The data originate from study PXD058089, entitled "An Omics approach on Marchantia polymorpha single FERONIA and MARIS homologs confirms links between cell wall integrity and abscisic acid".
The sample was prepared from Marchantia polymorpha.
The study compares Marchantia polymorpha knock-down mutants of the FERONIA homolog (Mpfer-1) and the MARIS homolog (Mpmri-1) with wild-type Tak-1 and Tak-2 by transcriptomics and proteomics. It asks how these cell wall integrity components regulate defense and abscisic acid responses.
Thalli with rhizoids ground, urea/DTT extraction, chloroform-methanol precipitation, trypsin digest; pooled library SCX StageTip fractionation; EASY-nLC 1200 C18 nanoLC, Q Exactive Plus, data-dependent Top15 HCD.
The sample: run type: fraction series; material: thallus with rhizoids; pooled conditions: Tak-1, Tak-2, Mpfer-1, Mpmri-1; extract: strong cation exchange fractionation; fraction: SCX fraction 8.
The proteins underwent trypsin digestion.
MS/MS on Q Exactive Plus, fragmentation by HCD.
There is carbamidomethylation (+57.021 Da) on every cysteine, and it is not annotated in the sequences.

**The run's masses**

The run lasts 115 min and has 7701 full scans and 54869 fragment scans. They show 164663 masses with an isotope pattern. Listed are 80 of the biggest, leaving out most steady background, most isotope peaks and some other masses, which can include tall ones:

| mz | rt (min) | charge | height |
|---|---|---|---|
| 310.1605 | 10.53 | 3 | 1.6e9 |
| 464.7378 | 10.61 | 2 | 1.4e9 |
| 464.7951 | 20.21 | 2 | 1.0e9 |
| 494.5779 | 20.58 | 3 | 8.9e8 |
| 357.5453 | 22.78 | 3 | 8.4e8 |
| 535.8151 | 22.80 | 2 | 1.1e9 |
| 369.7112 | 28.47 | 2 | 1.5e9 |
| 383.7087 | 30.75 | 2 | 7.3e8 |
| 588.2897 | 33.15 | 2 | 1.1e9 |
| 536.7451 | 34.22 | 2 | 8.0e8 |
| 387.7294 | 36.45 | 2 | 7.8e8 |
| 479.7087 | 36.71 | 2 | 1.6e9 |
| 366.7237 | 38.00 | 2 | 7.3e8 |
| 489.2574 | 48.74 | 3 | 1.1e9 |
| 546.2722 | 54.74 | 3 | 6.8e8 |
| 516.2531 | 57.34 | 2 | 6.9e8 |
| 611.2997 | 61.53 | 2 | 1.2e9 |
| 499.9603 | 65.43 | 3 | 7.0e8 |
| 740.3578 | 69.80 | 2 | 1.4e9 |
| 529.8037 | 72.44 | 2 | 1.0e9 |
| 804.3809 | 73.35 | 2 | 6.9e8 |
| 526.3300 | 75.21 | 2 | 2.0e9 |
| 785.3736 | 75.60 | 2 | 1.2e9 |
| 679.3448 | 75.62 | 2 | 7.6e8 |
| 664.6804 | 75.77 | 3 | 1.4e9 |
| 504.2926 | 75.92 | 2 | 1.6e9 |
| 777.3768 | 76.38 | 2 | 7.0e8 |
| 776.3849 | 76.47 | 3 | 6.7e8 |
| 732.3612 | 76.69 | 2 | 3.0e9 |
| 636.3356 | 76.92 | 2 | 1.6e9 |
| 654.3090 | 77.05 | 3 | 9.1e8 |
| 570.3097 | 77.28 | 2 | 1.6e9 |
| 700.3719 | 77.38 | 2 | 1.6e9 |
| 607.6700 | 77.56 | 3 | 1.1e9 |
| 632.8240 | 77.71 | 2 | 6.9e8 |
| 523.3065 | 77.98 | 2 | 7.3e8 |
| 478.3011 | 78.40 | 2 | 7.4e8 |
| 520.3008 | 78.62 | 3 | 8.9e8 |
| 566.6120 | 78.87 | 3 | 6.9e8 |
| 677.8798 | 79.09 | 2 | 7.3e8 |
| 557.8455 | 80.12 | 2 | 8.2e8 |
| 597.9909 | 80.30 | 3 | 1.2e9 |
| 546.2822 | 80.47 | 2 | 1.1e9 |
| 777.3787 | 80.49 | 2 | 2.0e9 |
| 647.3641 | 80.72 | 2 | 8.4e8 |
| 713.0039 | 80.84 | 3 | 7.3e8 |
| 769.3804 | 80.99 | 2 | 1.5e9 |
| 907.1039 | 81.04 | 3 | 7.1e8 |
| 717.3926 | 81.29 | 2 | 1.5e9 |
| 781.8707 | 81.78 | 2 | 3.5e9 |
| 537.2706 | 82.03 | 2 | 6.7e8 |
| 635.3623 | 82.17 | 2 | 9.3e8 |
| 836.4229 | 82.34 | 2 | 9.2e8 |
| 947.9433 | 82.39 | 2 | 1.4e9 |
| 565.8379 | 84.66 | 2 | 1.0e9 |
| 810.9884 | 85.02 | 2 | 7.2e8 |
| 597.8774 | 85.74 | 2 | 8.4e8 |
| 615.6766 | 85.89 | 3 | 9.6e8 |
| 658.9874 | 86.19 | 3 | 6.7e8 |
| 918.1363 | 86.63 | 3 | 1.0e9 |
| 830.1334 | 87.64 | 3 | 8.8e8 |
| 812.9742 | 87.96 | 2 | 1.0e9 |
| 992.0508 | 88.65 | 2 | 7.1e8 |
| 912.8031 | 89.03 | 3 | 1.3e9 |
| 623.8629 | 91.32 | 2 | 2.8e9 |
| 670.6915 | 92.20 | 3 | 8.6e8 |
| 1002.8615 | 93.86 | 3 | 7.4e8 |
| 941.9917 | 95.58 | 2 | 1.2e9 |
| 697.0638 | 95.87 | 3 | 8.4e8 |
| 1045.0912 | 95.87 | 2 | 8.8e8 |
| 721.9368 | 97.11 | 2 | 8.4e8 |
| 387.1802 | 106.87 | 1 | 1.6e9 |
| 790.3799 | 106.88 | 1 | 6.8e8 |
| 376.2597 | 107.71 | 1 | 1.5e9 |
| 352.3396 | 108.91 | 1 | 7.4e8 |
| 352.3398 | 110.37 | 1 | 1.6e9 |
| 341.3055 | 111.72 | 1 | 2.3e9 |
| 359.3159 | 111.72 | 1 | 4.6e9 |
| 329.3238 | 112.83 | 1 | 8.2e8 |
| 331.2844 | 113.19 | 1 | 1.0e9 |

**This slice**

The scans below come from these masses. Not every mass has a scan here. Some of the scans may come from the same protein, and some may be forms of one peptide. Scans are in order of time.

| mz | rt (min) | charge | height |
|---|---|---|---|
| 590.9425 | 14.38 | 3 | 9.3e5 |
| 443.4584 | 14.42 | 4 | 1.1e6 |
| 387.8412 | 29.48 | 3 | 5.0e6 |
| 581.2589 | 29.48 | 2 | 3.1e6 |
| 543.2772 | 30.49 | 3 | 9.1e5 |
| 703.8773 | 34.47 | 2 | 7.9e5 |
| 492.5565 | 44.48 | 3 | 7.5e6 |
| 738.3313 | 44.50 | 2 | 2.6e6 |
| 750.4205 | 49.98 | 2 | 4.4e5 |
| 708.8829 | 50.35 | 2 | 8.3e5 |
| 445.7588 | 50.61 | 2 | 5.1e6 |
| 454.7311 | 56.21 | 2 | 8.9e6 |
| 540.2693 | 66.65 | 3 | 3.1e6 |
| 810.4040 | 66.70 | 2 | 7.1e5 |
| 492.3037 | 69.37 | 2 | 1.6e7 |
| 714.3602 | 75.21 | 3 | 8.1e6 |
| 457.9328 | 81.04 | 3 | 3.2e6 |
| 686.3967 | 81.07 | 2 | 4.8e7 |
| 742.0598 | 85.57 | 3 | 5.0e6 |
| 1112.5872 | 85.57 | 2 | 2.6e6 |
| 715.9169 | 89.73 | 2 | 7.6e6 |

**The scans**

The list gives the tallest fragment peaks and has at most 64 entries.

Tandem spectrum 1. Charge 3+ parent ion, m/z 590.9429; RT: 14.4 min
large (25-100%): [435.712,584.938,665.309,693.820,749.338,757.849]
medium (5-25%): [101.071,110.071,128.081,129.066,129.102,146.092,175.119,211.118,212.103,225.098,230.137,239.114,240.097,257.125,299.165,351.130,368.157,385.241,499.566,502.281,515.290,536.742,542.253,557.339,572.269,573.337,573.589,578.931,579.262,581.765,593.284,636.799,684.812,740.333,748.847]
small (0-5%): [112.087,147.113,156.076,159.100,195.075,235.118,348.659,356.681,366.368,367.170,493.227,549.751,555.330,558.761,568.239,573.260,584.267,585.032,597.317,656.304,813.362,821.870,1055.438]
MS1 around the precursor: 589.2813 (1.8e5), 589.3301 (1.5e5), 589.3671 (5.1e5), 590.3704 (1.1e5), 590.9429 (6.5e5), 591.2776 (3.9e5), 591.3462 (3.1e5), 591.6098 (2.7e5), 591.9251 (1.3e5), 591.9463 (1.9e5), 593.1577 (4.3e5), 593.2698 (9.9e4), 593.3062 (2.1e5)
Matches:
* QQQGGSLSDASDRHER - almost certain, 99%
Interpreted peaks: 101.071 a1+ | 110.071 Imm-H | 112.087 Imm-R-NH3 | 175.119 y1+ | 239.114 b2-H2O+ | 240.097 b2-NH3+ | 257.125 b2+ | 299.165 y4++ | 356.681 y5++ | 367.170 b3-H2O+ | 368.157 b3-NH3+ | 435.712 y7++ | 493.227 y8++ | 536.742 y9++ | 584.938 p-H2O+++ | 593.284 y10++ | 597.317 y4+ | 636.799 y11++ | 656.304 y12-H2O++ | 665.309 y12++ | 684.812 y13-H2O++ | 693.820 y13++ | 748.847 y14-H2O++ | 749.338 y14-NH3++ | 757.849 y14++ | 813.362 y15-NH3++

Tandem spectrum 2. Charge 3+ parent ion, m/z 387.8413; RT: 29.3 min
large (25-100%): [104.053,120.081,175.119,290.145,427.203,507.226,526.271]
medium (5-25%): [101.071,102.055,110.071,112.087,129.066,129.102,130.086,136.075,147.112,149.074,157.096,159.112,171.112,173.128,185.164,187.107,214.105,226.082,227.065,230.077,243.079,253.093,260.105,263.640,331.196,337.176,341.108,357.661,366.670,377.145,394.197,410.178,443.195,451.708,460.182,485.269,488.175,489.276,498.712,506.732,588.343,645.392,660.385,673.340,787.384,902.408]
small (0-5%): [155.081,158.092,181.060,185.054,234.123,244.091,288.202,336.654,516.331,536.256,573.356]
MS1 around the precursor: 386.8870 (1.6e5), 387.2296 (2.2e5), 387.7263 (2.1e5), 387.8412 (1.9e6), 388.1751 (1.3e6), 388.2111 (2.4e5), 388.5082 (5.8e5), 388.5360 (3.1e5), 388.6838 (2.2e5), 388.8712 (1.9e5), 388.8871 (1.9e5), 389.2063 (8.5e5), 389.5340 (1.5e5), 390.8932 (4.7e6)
Matches:
* MQDNFVHDR - almost certain, 99%
Interpreted peaks: 101.071 Imm-Q | 104.053 Imm-M | 110.071 Imm-H | 112.087 Imm-R-NH3 | 120.081 Imm-F | 158.092 y1-NH3+ | 175.119 y1+ | 214.105 y3++ | 230.077 internal DN | 243.079 b2-NH3+ | 244.091 internal QD | 253.093 internal HD | 260.105 b2+ | 263.640 y4++ | 290.145 y2+ | 337.176 y5++ | 377.145 internal DNF | 394.197 y6++ | 410.178 y3-NH3+ | 427.203 y3+ | 443.195 y7-NH3++ | 451.708 y7++ | 506.732 y8-H2O++ | 507.226 y8-NH3++ | 526.271 y4+ | 673.340 y5+ | 787.384 y6+ | 902.408 y7+

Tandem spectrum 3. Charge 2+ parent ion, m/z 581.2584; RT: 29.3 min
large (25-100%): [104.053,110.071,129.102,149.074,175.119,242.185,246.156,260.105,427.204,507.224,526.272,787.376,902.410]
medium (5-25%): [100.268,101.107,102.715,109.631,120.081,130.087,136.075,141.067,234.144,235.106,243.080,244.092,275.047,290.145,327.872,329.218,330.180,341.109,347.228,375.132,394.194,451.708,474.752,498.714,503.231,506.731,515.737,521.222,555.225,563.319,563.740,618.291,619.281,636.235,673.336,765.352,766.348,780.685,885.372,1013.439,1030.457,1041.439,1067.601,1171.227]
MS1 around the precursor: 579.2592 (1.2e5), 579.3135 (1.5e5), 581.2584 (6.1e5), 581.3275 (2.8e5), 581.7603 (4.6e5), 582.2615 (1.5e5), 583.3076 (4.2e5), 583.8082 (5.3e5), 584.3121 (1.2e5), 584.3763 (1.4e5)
Same neutral mass as scan 2, in a different charge state and at about the same time. Recurring here: that scan's y2+, y3+, y4+, y5+, y6+, y6++, y7+ and y7++.
Matches:
* MQDNFVHDR - almost certain, 99%
Interpreted peaks: 104.053 Imm-M | 110.071 Imm-H | 120.081 Imm-F | 175.119 y1+ | 243.080 b2-NH3+ | 244.092 internal QD | 260.105 b2+ | 290.145 y2+ | 375.132 b3+ | 394.194 y6++ | 427.204 y3+ | 451.708 y7++ | 506.731 y8-H2O++ | 507.224 y8-NH3++ | 515.737 y8++ | 526.272 y4+ | 636.235 b5+ | 673.336 y5+ | 787.376 y6+ | 885.372 y7-NH3+ | 902.410 y7+ | 1013.439 y8-NH3+ | 1030.457 y8+

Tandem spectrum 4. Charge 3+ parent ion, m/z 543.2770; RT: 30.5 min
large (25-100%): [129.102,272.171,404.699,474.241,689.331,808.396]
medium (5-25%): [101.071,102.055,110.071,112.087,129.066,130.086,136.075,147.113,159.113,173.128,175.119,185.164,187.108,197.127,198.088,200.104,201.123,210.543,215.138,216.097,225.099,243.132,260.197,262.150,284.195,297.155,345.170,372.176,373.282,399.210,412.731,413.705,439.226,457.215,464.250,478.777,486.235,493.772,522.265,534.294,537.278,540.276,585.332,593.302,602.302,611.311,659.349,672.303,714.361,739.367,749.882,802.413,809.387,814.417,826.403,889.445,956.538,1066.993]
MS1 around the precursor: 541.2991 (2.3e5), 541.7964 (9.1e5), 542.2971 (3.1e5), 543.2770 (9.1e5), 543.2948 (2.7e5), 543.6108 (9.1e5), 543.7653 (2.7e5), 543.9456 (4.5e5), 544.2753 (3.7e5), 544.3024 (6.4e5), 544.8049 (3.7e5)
Matches:
* HSTLTAQSISQGQNR - almost certain, 99%
Interpreted peaks: 101.071 Imm-Q | 110.071 Imm-H | 112.087 Imm-R-NH3 | 173.128 internal SI-CO | 175.119 y1+ | 197.127 internal TL-H2O | 198.088 internal QS-H2O | 200.104 internal AQ | 201.123 internal SI | 215.138 internal TL | 216.097 internal QS | 225.099 b2+ | 297.155 b6-H2O++ | 345.170 y6++ | 399.210 y3-H2O+ | 404.699 b8-H2O++ | 413.705 b8++ | 439.226 b4+ | 457.215 y4-NH3+ | 474.241 y4+ | 522.265 b5-H2O+ | 537.278 p-H2O+++ | 540.276 b5+ | 593.302 b6-H2O+ | 602.302 y5+ | 611.311 b6+ | 672.303 y6-NH3+ | 689.331 y6+ | 739.367 b7+ | 802.413 y7+ | 808.396 b8-H2O+ | 809.387 b8-NH3+ | 826.403 b8+ | 889.445 y8+

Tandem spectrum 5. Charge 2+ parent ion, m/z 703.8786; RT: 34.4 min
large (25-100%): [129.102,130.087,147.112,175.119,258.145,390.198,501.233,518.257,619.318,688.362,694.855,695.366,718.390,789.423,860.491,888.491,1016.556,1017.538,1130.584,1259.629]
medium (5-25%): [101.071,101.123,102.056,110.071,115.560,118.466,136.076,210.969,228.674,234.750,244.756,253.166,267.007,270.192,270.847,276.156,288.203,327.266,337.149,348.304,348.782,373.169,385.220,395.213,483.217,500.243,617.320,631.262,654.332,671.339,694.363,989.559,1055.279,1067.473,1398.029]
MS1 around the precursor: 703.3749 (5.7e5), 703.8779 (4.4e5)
Matches:
* IRDAYVAVQNEK isolated at M+1 - almost certain, 99%
Interpreted peaks: 101.071 Imm-Q | 102.056 Imm-E | 129.102 y1-H2O+ | 130.087 y1-NH3+ | 136.076 Imm-Y | 147.112 y1+ | 253.166 b2-NH3+ | 258.145 y2-H2O+ | 270.192 b2+ | 276.156 y2+ | 373.169 y3-NH3+ | 385.220 b3+ | 390.198 y3+ | 395.213 b7++ | 500.243 y4-H2O+ | 501.233 y4-NH3+ | 518.257 y4+ | 617.320 y5+ | 619.318 b5+ | 671.339 y6-NH3+ | 688.362 y6+ | 694.363 p-H2O++ | 694.855 p-NH3++ | 718.390 b6+ | 789.423 b7+ | 888.491 b8+ | 1016.556 b9+ | 1130.584 b10+ | 1259.629 b11+

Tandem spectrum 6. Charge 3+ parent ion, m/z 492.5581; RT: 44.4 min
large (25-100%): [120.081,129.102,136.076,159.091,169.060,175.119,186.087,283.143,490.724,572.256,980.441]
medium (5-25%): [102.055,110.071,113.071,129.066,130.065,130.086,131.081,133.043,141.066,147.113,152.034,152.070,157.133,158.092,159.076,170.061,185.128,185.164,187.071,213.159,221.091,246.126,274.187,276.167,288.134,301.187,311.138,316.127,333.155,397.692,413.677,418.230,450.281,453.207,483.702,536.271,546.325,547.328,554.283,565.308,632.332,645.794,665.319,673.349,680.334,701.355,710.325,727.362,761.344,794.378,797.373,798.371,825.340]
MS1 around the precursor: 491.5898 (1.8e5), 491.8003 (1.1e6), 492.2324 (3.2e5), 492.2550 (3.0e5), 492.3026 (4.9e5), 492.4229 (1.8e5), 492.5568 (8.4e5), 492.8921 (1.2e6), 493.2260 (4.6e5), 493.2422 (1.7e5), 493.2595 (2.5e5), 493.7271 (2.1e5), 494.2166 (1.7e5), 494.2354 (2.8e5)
Matches:
* GQFYGENDDFKR - almost certain, 99%
Interpreted peaks: 102.055 Imm-E | 120.081 Imm-F | 136.076 Imm-Y | 158.092 a2+ | 159.076 internal GE-CO | 169.060 b2-NH3+ | 175.119 y1+ | 186.087 b2+ | 187.071 internal GE | 221.091 internal YG | 283.143 internal FY-CO | 311.138 internal FY | 316.127 b3-NH3+ | 333.155 b3+ | 397.692 y6++ | 450.281 y3+ | 453.207 y7-H2O++ | 490.724 y8++ | 565.308 y4+ | 572.256 y9++ | 645.794 y10++ | 680.334 y5+ | 794.378 y6+ | 980.441 y8+

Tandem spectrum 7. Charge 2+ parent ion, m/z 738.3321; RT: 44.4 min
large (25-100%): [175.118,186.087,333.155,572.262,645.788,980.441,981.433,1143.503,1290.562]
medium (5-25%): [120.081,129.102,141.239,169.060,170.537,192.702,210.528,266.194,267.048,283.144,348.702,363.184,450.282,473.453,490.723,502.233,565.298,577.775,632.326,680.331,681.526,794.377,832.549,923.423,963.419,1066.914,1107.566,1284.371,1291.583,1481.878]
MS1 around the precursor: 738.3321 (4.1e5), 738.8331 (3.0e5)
Same neutral mass as scan 6, at another charge and at about the same time. Recurring here: scan 6's y1+, y3+, y5+, y6+, y8+, y8++, y9++ and y10++.
Matches:
* GQFYGENDDFKR - almost certain, 99%
Interpreted peaks: 120.081 Imm-F | 169.060 b2-NH3+ | 175.118 y1+ | 186.087 b2+ | 333.155 b3+ | 450.282 y3+ | 490.723 y8++ | 572.262 y9++ | 645.788 y10++ | 680.331 y5+ | 794.377 y6+ | 923.423 y7+ | 963.419 y8-NH3+ | 980.441 y8+ | 1143.503 y9+ | 1290.562 y10+

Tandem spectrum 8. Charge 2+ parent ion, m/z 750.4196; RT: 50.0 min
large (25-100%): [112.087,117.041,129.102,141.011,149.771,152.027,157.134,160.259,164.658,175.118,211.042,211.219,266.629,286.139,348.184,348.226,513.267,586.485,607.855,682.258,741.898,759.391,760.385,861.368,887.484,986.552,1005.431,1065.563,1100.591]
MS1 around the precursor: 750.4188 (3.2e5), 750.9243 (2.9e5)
Matches:
* VADLNVKEEVVQR isolated at M+1 - almost certain, 99%
Interpreted peaks: 112.087 Imm-R-NH3 | 175.118 y1+ | 286.139 b3+ | 513.267 b5+ | 759.391 y6+ | 887.484 y7+ | 986.552 y8+ | 1100.591 y9+

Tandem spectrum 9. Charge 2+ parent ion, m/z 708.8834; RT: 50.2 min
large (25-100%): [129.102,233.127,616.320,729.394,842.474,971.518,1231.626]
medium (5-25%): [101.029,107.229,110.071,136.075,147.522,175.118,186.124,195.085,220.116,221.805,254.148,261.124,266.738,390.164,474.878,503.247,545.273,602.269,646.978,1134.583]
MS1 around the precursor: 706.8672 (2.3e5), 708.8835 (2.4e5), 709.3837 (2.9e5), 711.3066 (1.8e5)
Matches:
* GKPYELLAQNAGR - almost certain, 99%
Interpreted peaks: 136.075 Imm-Y | 175.118 y1+ | 186.124 b2+ | 390.164 internal PYE | 503.247 internal PYEL | 545.273 y5+ | 616.320 y6+ | 729.394 y7+ | 842.474 y8+ | 971.518 y9+ | 1134.583 y10+ | 1231.626 y11+

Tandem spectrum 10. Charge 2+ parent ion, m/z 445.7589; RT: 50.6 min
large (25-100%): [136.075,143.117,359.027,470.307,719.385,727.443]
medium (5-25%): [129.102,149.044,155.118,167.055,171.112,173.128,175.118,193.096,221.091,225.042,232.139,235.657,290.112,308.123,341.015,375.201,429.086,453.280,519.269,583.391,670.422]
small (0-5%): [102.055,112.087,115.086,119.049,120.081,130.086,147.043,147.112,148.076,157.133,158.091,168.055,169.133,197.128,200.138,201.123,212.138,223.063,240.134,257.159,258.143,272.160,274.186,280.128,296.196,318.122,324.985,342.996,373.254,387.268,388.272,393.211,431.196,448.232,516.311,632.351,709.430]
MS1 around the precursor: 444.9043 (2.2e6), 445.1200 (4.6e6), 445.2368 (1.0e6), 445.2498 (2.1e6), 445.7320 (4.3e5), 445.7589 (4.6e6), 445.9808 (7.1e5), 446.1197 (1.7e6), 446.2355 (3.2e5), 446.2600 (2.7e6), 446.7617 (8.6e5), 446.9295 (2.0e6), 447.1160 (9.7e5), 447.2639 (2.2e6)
Matches:
* YGSIPVVR - almost certain, 99%
Interpreted peaks: 112.087 Imm-R-NH3 | 136.075 Imm-Y | 158.091 y1-NH3+ | 169.133 internal PV-CO | 173.128 internal SI-CO | 175.118 y1+ | 193.096 a2+ | 197.128 internal PV | 201.123 internal SI | 221.091 b2+ | 235.657 y4++ | 240.134 internal GSI-H2O | 257.159 y2-NH3+ | 258.143 internal GSI | 274.186 y2+ | 280.128 a3+ | 290.112 b3-H2O+ | 296.196 internal PVV | 308.123 b3+ | 373.254 y3+ | 453.280 y4-NH3+ | 470.307 y4+ | 583.391 y5+ | 670.422 y6+ | 709.430 y7-H2O+ | 727.443 y7+

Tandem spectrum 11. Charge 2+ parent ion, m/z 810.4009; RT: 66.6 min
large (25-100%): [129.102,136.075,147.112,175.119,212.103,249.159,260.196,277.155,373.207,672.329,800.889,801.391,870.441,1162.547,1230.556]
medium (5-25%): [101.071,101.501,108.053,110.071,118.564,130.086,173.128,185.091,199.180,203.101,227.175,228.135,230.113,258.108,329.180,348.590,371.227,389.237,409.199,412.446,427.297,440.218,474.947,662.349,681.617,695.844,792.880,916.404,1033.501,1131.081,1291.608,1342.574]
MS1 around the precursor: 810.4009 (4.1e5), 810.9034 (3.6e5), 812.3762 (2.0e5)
Matches:
* QTVQEYAHCLELK isolated at M+1 - almost certain, 98%
Interpreted peaks: 101.071 a1+ | 110.071 Imm-H | 129.102 y1-H2O+ | 130.086 y1-NH3+ | 136.075 Imm-Y | 147.112 y1+ | 212.103 b2-H2O+ | 228.135 internal VQ | 230.113 b2+ | 258.108 internal QE | 260.196 y2+ | 329.180 b3+ | 371.227 y3-H2O+ | 389.237 y3+ | 440.218 b4-NH3+ | 662.349 y5+ | 800.889 p-H2O++ | 801.391 p-NH3++ | 870.441 y7+ | 1033.501 y8+ | 1162.547 y9+ | 1230.556 b10+ | 1342.574 b11-NH3+

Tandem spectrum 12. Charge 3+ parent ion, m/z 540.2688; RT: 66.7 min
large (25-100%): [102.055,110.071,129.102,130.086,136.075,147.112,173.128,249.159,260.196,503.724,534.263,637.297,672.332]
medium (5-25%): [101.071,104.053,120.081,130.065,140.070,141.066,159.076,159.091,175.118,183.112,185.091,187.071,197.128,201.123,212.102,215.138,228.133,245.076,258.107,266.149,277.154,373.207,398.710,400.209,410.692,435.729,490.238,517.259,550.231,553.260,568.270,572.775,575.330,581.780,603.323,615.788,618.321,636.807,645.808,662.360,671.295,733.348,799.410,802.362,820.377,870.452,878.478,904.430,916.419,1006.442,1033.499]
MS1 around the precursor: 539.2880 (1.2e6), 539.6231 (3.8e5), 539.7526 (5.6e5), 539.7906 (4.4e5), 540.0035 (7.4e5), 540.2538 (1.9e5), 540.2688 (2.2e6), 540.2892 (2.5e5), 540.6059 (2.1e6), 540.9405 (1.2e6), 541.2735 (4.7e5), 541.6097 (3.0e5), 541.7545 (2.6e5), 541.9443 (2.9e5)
Matches:
* QTVQEYAHCLELK - almost certain, 99%
Interpreted peaks: 101.071 a1+ | 102.055 Imm-E | 110.071 Imm-H | 129.102 y1-H2O+ | 130.086 y1-NH3+ | 136.075 Imm-Y | 147.112 y1+ | 173.128 internal TV-CO | 183.112 internal TV-H2O | 201.123 internal TV | 212.102 b2-H2O+ | 228.133 internal VQ | 258.107 internal QE | 260.196 y2+ | 400.209 y6++ | 435.729 y7++ | 517.259 y8++ | 534.263 p-H2O+++ | 550.231 b9-H2O++ | 568.270 b5-H2O+ | 572.775 y9-H2O++ | 581.780 y9++ | 636.807 y10-H2O++ | 637.297 y10-NH3++ | 645.808 y10++ | 671.295 b11-H2O++ | 799.410 y6+ | 820.377 b7+ | 870.452 y7+

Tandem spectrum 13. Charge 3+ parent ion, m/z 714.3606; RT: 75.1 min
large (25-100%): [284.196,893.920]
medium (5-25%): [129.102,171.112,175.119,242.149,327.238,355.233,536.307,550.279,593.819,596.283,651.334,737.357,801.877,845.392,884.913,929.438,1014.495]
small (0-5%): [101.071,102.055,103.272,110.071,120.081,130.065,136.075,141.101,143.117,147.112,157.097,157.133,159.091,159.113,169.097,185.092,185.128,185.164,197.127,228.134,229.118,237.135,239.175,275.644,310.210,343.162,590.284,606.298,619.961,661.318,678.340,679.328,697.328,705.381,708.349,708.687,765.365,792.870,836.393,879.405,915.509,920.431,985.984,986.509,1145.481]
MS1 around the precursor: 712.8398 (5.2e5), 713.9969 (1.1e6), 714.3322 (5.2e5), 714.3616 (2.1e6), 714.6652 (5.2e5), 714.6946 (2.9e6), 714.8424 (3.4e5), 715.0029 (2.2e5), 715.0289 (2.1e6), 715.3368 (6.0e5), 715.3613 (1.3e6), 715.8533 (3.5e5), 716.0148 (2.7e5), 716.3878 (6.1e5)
Matches:
* LGLAPSEGDDDRPLVGCITR - almost certain, 99%
Interpreted peaks: 102.055 Imm-E | 129.102 internal VG-CO | 141.101 internal AP-CO | 143.117 a2+ | 157.097 internal VG | 157.133 internal LA-CO | 169.097 internal AP | 171.112 b2+ | 175.119 y1+ | 185.092 internal PS | 185.128 internal LA | 242.149 internal GLA | 284.196 b3+ | 310.210 internal PLV | 327.238 a4+ | 355.233 b4+ | 536.307 y9++ | 593.819 y10++ | 606.298 y5+ | 619.961 y17+++ | 651.334 y11++ | 708.349 p-H2O+++ | 708.687 p-NH3+++ | 737.357 y13++ | 792.870 y14-H2O++ | 801.877 y14++ | 836.393 y15-H2O++ | 845.392 y15++ | 884.913 y16-H2O++ | 893.920 y16++ | 915.509 y8+ | 920.431 y17-H2O++ | 929.438 y17++ | 985.984 y18++ | 1014.495 y19++

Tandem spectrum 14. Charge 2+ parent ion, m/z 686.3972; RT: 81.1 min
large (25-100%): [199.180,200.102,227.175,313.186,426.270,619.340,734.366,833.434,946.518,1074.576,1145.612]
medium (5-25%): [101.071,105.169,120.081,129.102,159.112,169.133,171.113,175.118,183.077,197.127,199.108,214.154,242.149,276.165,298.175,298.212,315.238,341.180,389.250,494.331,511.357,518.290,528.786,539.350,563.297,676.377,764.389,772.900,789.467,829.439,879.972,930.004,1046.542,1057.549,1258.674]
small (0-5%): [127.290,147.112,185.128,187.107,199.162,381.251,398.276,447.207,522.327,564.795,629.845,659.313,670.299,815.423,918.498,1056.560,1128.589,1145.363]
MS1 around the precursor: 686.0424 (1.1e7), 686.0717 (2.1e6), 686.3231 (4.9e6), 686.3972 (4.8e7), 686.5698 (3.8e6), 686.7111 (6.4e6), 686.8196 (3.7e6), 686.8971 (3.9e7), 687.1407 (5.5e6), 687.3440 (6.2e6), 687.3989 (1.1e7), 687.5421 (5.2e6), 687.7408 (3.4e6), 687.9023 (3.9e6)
Matches:
* LLAQLVDTEITR - almost certain, 99%
Interpreted peaks: 101.071 Imm-Q | 175.118 y1+ | 185.128 internal LA | 199.180 a2+ | 200.102 internal AQ | 214.154 internal QL-CO | 227.175 b2+ | 242.149 internal QL | 276.165 y2+ | 298.212 b3+ | 313.186 internal LAQ | 389.250 y3+ | 398.276 a4+ | 426.270 b4+ | 511.357 a5+ | 518.290 y4+ | 522.327 b5-NH3+ | 528.786 y9-H2O++ | 539.350 b5+ | 564.795 y10-NH3++ | 619.340 y5+ | 734.366 y6+ | 815.423 y7-H2O+ | 833.434 y7+ | 946.518 y8+ | 1056.560 y9-H2O+ | 1057.549 y9-NH3+ | 1074.576 y9+ | 1128.589 y10-NH3+ | 1145.612 y10+

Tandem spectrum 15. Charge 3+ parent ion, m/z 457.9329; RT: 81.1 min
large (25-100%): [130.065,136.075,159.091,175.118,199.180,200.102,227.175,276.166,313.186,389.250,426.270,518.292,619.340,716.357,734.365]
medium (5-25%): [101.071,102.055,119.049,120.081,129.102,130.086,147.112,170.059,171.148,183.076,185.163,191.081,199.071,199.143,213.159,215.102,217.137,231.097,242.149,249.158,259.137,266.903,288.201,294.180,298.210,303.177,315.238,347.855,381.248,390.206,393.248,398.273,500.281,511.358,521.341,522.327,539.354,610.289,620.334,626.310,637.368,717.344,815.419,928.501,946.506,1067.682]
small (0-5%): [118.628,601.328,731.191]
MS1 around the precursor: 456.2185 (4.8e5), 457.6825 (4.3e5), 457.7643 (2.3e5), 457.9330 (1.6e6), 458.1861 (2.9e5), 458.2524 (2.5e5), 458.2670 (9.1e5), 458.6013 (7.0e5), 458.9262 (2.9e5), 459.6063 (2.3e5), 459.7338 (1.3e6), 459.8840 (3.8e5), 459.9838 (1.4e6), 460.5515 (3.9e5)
Same neutral mass as scan 14, at another charge and at about the same time. Recurring here: that scan's b4+, b5+, y1+, y2+, y3+, y4+, y5+ and y6+.
Matches:
* LLAQLVDTEITR - almost certain, 99%
Interpreted peaks: 101.071 Imm-Q | 102.055 Imm-E | 175.118 y1+ | 185.163 internal LV-CO | 199.180 a2+ | 200.102 internal AQ | 213.159 internal LV | 215.102 internal VD | 227.175 b2+ | 231.097 internal TE | 242.149 internal QL | 259.137 y2-NH3+ | 276.166 y2+ | 298.210 b3+ | 313.186 internal LAQ | 389.250 y3+ | 398.273 a4+ | 426.270 b4+ | 500.281 y4-H2O+ | 511.358 a5+ | 518.292 y4+ | 521.341 b5-H2O+ | 522.327 b5-NH3+ | 539.354 b5+ | 601.328 y5-H2O+ | 619.340 y5+ | 716.357 y6-H2O+ | 717.344 y6-NH3+ | 734.365 y6+ | 815.419 y7-H2O+ | 928.501 y8-H2O+

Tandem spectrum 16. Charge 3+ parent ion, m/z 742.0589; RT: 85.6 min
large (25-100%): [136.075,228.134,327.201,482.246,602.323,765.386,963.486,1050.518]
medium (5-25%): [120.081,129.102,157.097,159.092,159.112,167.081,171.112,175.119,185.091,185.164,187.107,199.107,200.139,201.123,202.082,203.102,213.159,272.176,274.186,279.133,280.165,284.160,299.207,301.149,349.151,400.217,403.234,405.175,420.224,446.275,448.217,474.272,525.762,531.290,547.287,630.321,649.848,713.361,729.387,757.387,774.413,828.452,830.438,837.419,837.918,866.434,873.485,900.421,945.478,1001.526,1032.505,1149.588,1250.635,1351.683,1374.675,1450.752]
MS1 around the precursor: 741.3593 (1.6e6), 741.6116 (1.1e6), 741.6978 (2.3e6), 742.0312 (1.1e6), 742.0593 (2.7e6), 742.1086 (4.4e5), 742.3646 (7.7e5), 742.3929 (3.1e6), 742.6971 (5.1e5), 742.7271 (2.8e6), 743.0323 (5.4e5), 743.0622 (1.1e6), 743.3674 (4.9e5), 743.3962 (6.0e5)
Matches:
* GGIVFSNVVTTVSPTYAQEVR - almost certain, 99%
Interpreted peaks: 120.081 Imm-F | 136.075 Imm-Y | 157.097 internal SP-CO | 159.112 internal VS-CO | 167.081 internal SP-H2O | 171.112 internal GI | 175.119 y1+ | 185.091 internal SP | 185.164 internal IV-CO | 187.107 internal VS | 199.107 internal PT | 200.139 a3+ | 201.123 internal VT | 202.082 internal SN | 203.102 internal TT | 213.159 internal IV | 228.134 b3+ | 274.186 y2+ | 284.160 internal VSP | 299.207 a4+ | 301.149 internal SNV | 327.201 b4+ | 349.151 internal FSN | 400.217 internal SNVV | 446.275 a5+ | 448.217 internal VFSN | 474.272 b5+ | 482.246 y8++ | 525.762 y9++ | 531.290 y4+ | 602.323 y5+ | 757.387 b8-NH3+ | 765.386 y6+ | 774.413 b8+ | 866.434 y7+ | 873.485 b9+ | 945.478 y8-H2O+ | 963.486 y8+ | 1032.505 y9-H2O+ | 1050.518 y9+ | 1149.588 y10+ | 1250.635 y11+ | 1351.683 y12+ | 1450.752 y13+

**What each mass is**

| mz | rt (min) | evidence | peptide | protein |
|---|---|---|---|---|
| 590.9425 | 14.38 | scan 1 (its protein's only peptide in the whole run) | QQQGGSLSDASDRHER | Rho-GAP domain-containing protein (A0A176WE20) (rests on one peptide) |
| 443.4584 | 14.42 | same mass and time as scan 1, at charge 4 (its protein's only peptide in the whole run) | QQQGGSLSDASDRHER | Rho-GAP domain-containing protein (A0A176WE20) (rests on one peptide) |
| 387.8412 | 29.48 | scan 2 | MQDNFVHDR | starch synthase (A0AAF6AQA3) |
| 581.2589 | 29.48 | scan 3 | MQDNFVHDR | starch synthase (A0AAF6AQA3) |
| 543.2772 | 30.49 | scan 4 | HSTLTAQSISQGQNR | Arginase (A0A176WF91) |
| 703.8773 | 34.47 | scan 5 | IRDAYVAVQNEK isolated at M+1 | starch synthase (A0AAF6AQA3) |
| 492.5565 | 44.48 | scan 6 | GQFYGENDDFKR | starch synthase (A0AAF6AQA3) |
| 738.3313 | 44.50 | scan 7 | GQFYGENDDFKR | starch synthase (A0AAF6AQA3) |
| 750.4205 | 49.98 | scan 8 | VADLNVKEEVVQR isolated at M+1 | starch synthase (A0AAF6AQA3) |
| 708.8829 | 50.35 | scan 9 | GKPYELLAQNAGR | Probable ATP-dependent 6-phosphofructokinase (A0A176WNN5) |
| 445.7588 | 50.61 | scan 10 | YGSIPVVR | starch synthase (A0AAF6AQA3) |
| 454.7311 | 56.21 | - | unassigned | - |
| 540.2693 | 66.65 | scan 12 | QTVQEYAHCLELK | starch synthase (A0AAF6AQA3) |
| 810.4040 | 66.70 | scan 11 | QTVQEYAHCLELK isolated at M+1 | starch synthase (A0AAF6AQA3) |
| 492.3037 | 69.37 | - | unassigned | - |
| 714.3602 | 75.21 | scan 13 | LGLAPSEGDDDRPLVGCITR | starch synthase (A0AAF6AQA3) |
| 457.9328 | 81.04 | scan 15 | LLAQLVDTEITR | Probable ATP-dependent 6-phosphofructokinase (A0A176WNN5) |
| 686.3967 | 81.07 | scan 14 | LLAQLVDTEITR | Probable ATP-dependent 6-phosphofructokinase (A0A176WNN5) |
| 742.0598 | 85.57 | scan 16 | GGIVFSNVVTTVSPTYAQEVR | starch synthase (A0AAF6AQA3) |
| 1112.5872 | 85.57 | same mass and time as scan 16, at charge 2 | GGIVFSNVVTTVSPTYAQEVR | starch synthase (A0AAF6AQA3) |
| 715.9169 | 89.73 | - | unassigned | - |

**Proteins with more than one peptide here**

- Scans 2, 3, 5, 6, 7, 8, 10, 11, 12, 13 and 16: 8 peptides of starch synthase (Mp_1g14910, A0AAF6AQA3). These scans cover residues 346-358, 364-376, 554-565, 684-695, 779-787, 793-813, 875-894 and 986-993 of its 1082 residues.
- Scans 9, 14 and 15: 2 peptides of Probable ATP-dependent 6-phosphofructokinase (AXG93_2528s1340, A0A176WNN5). These scans cover residues 401-412 and 519-531 of its 620 residues.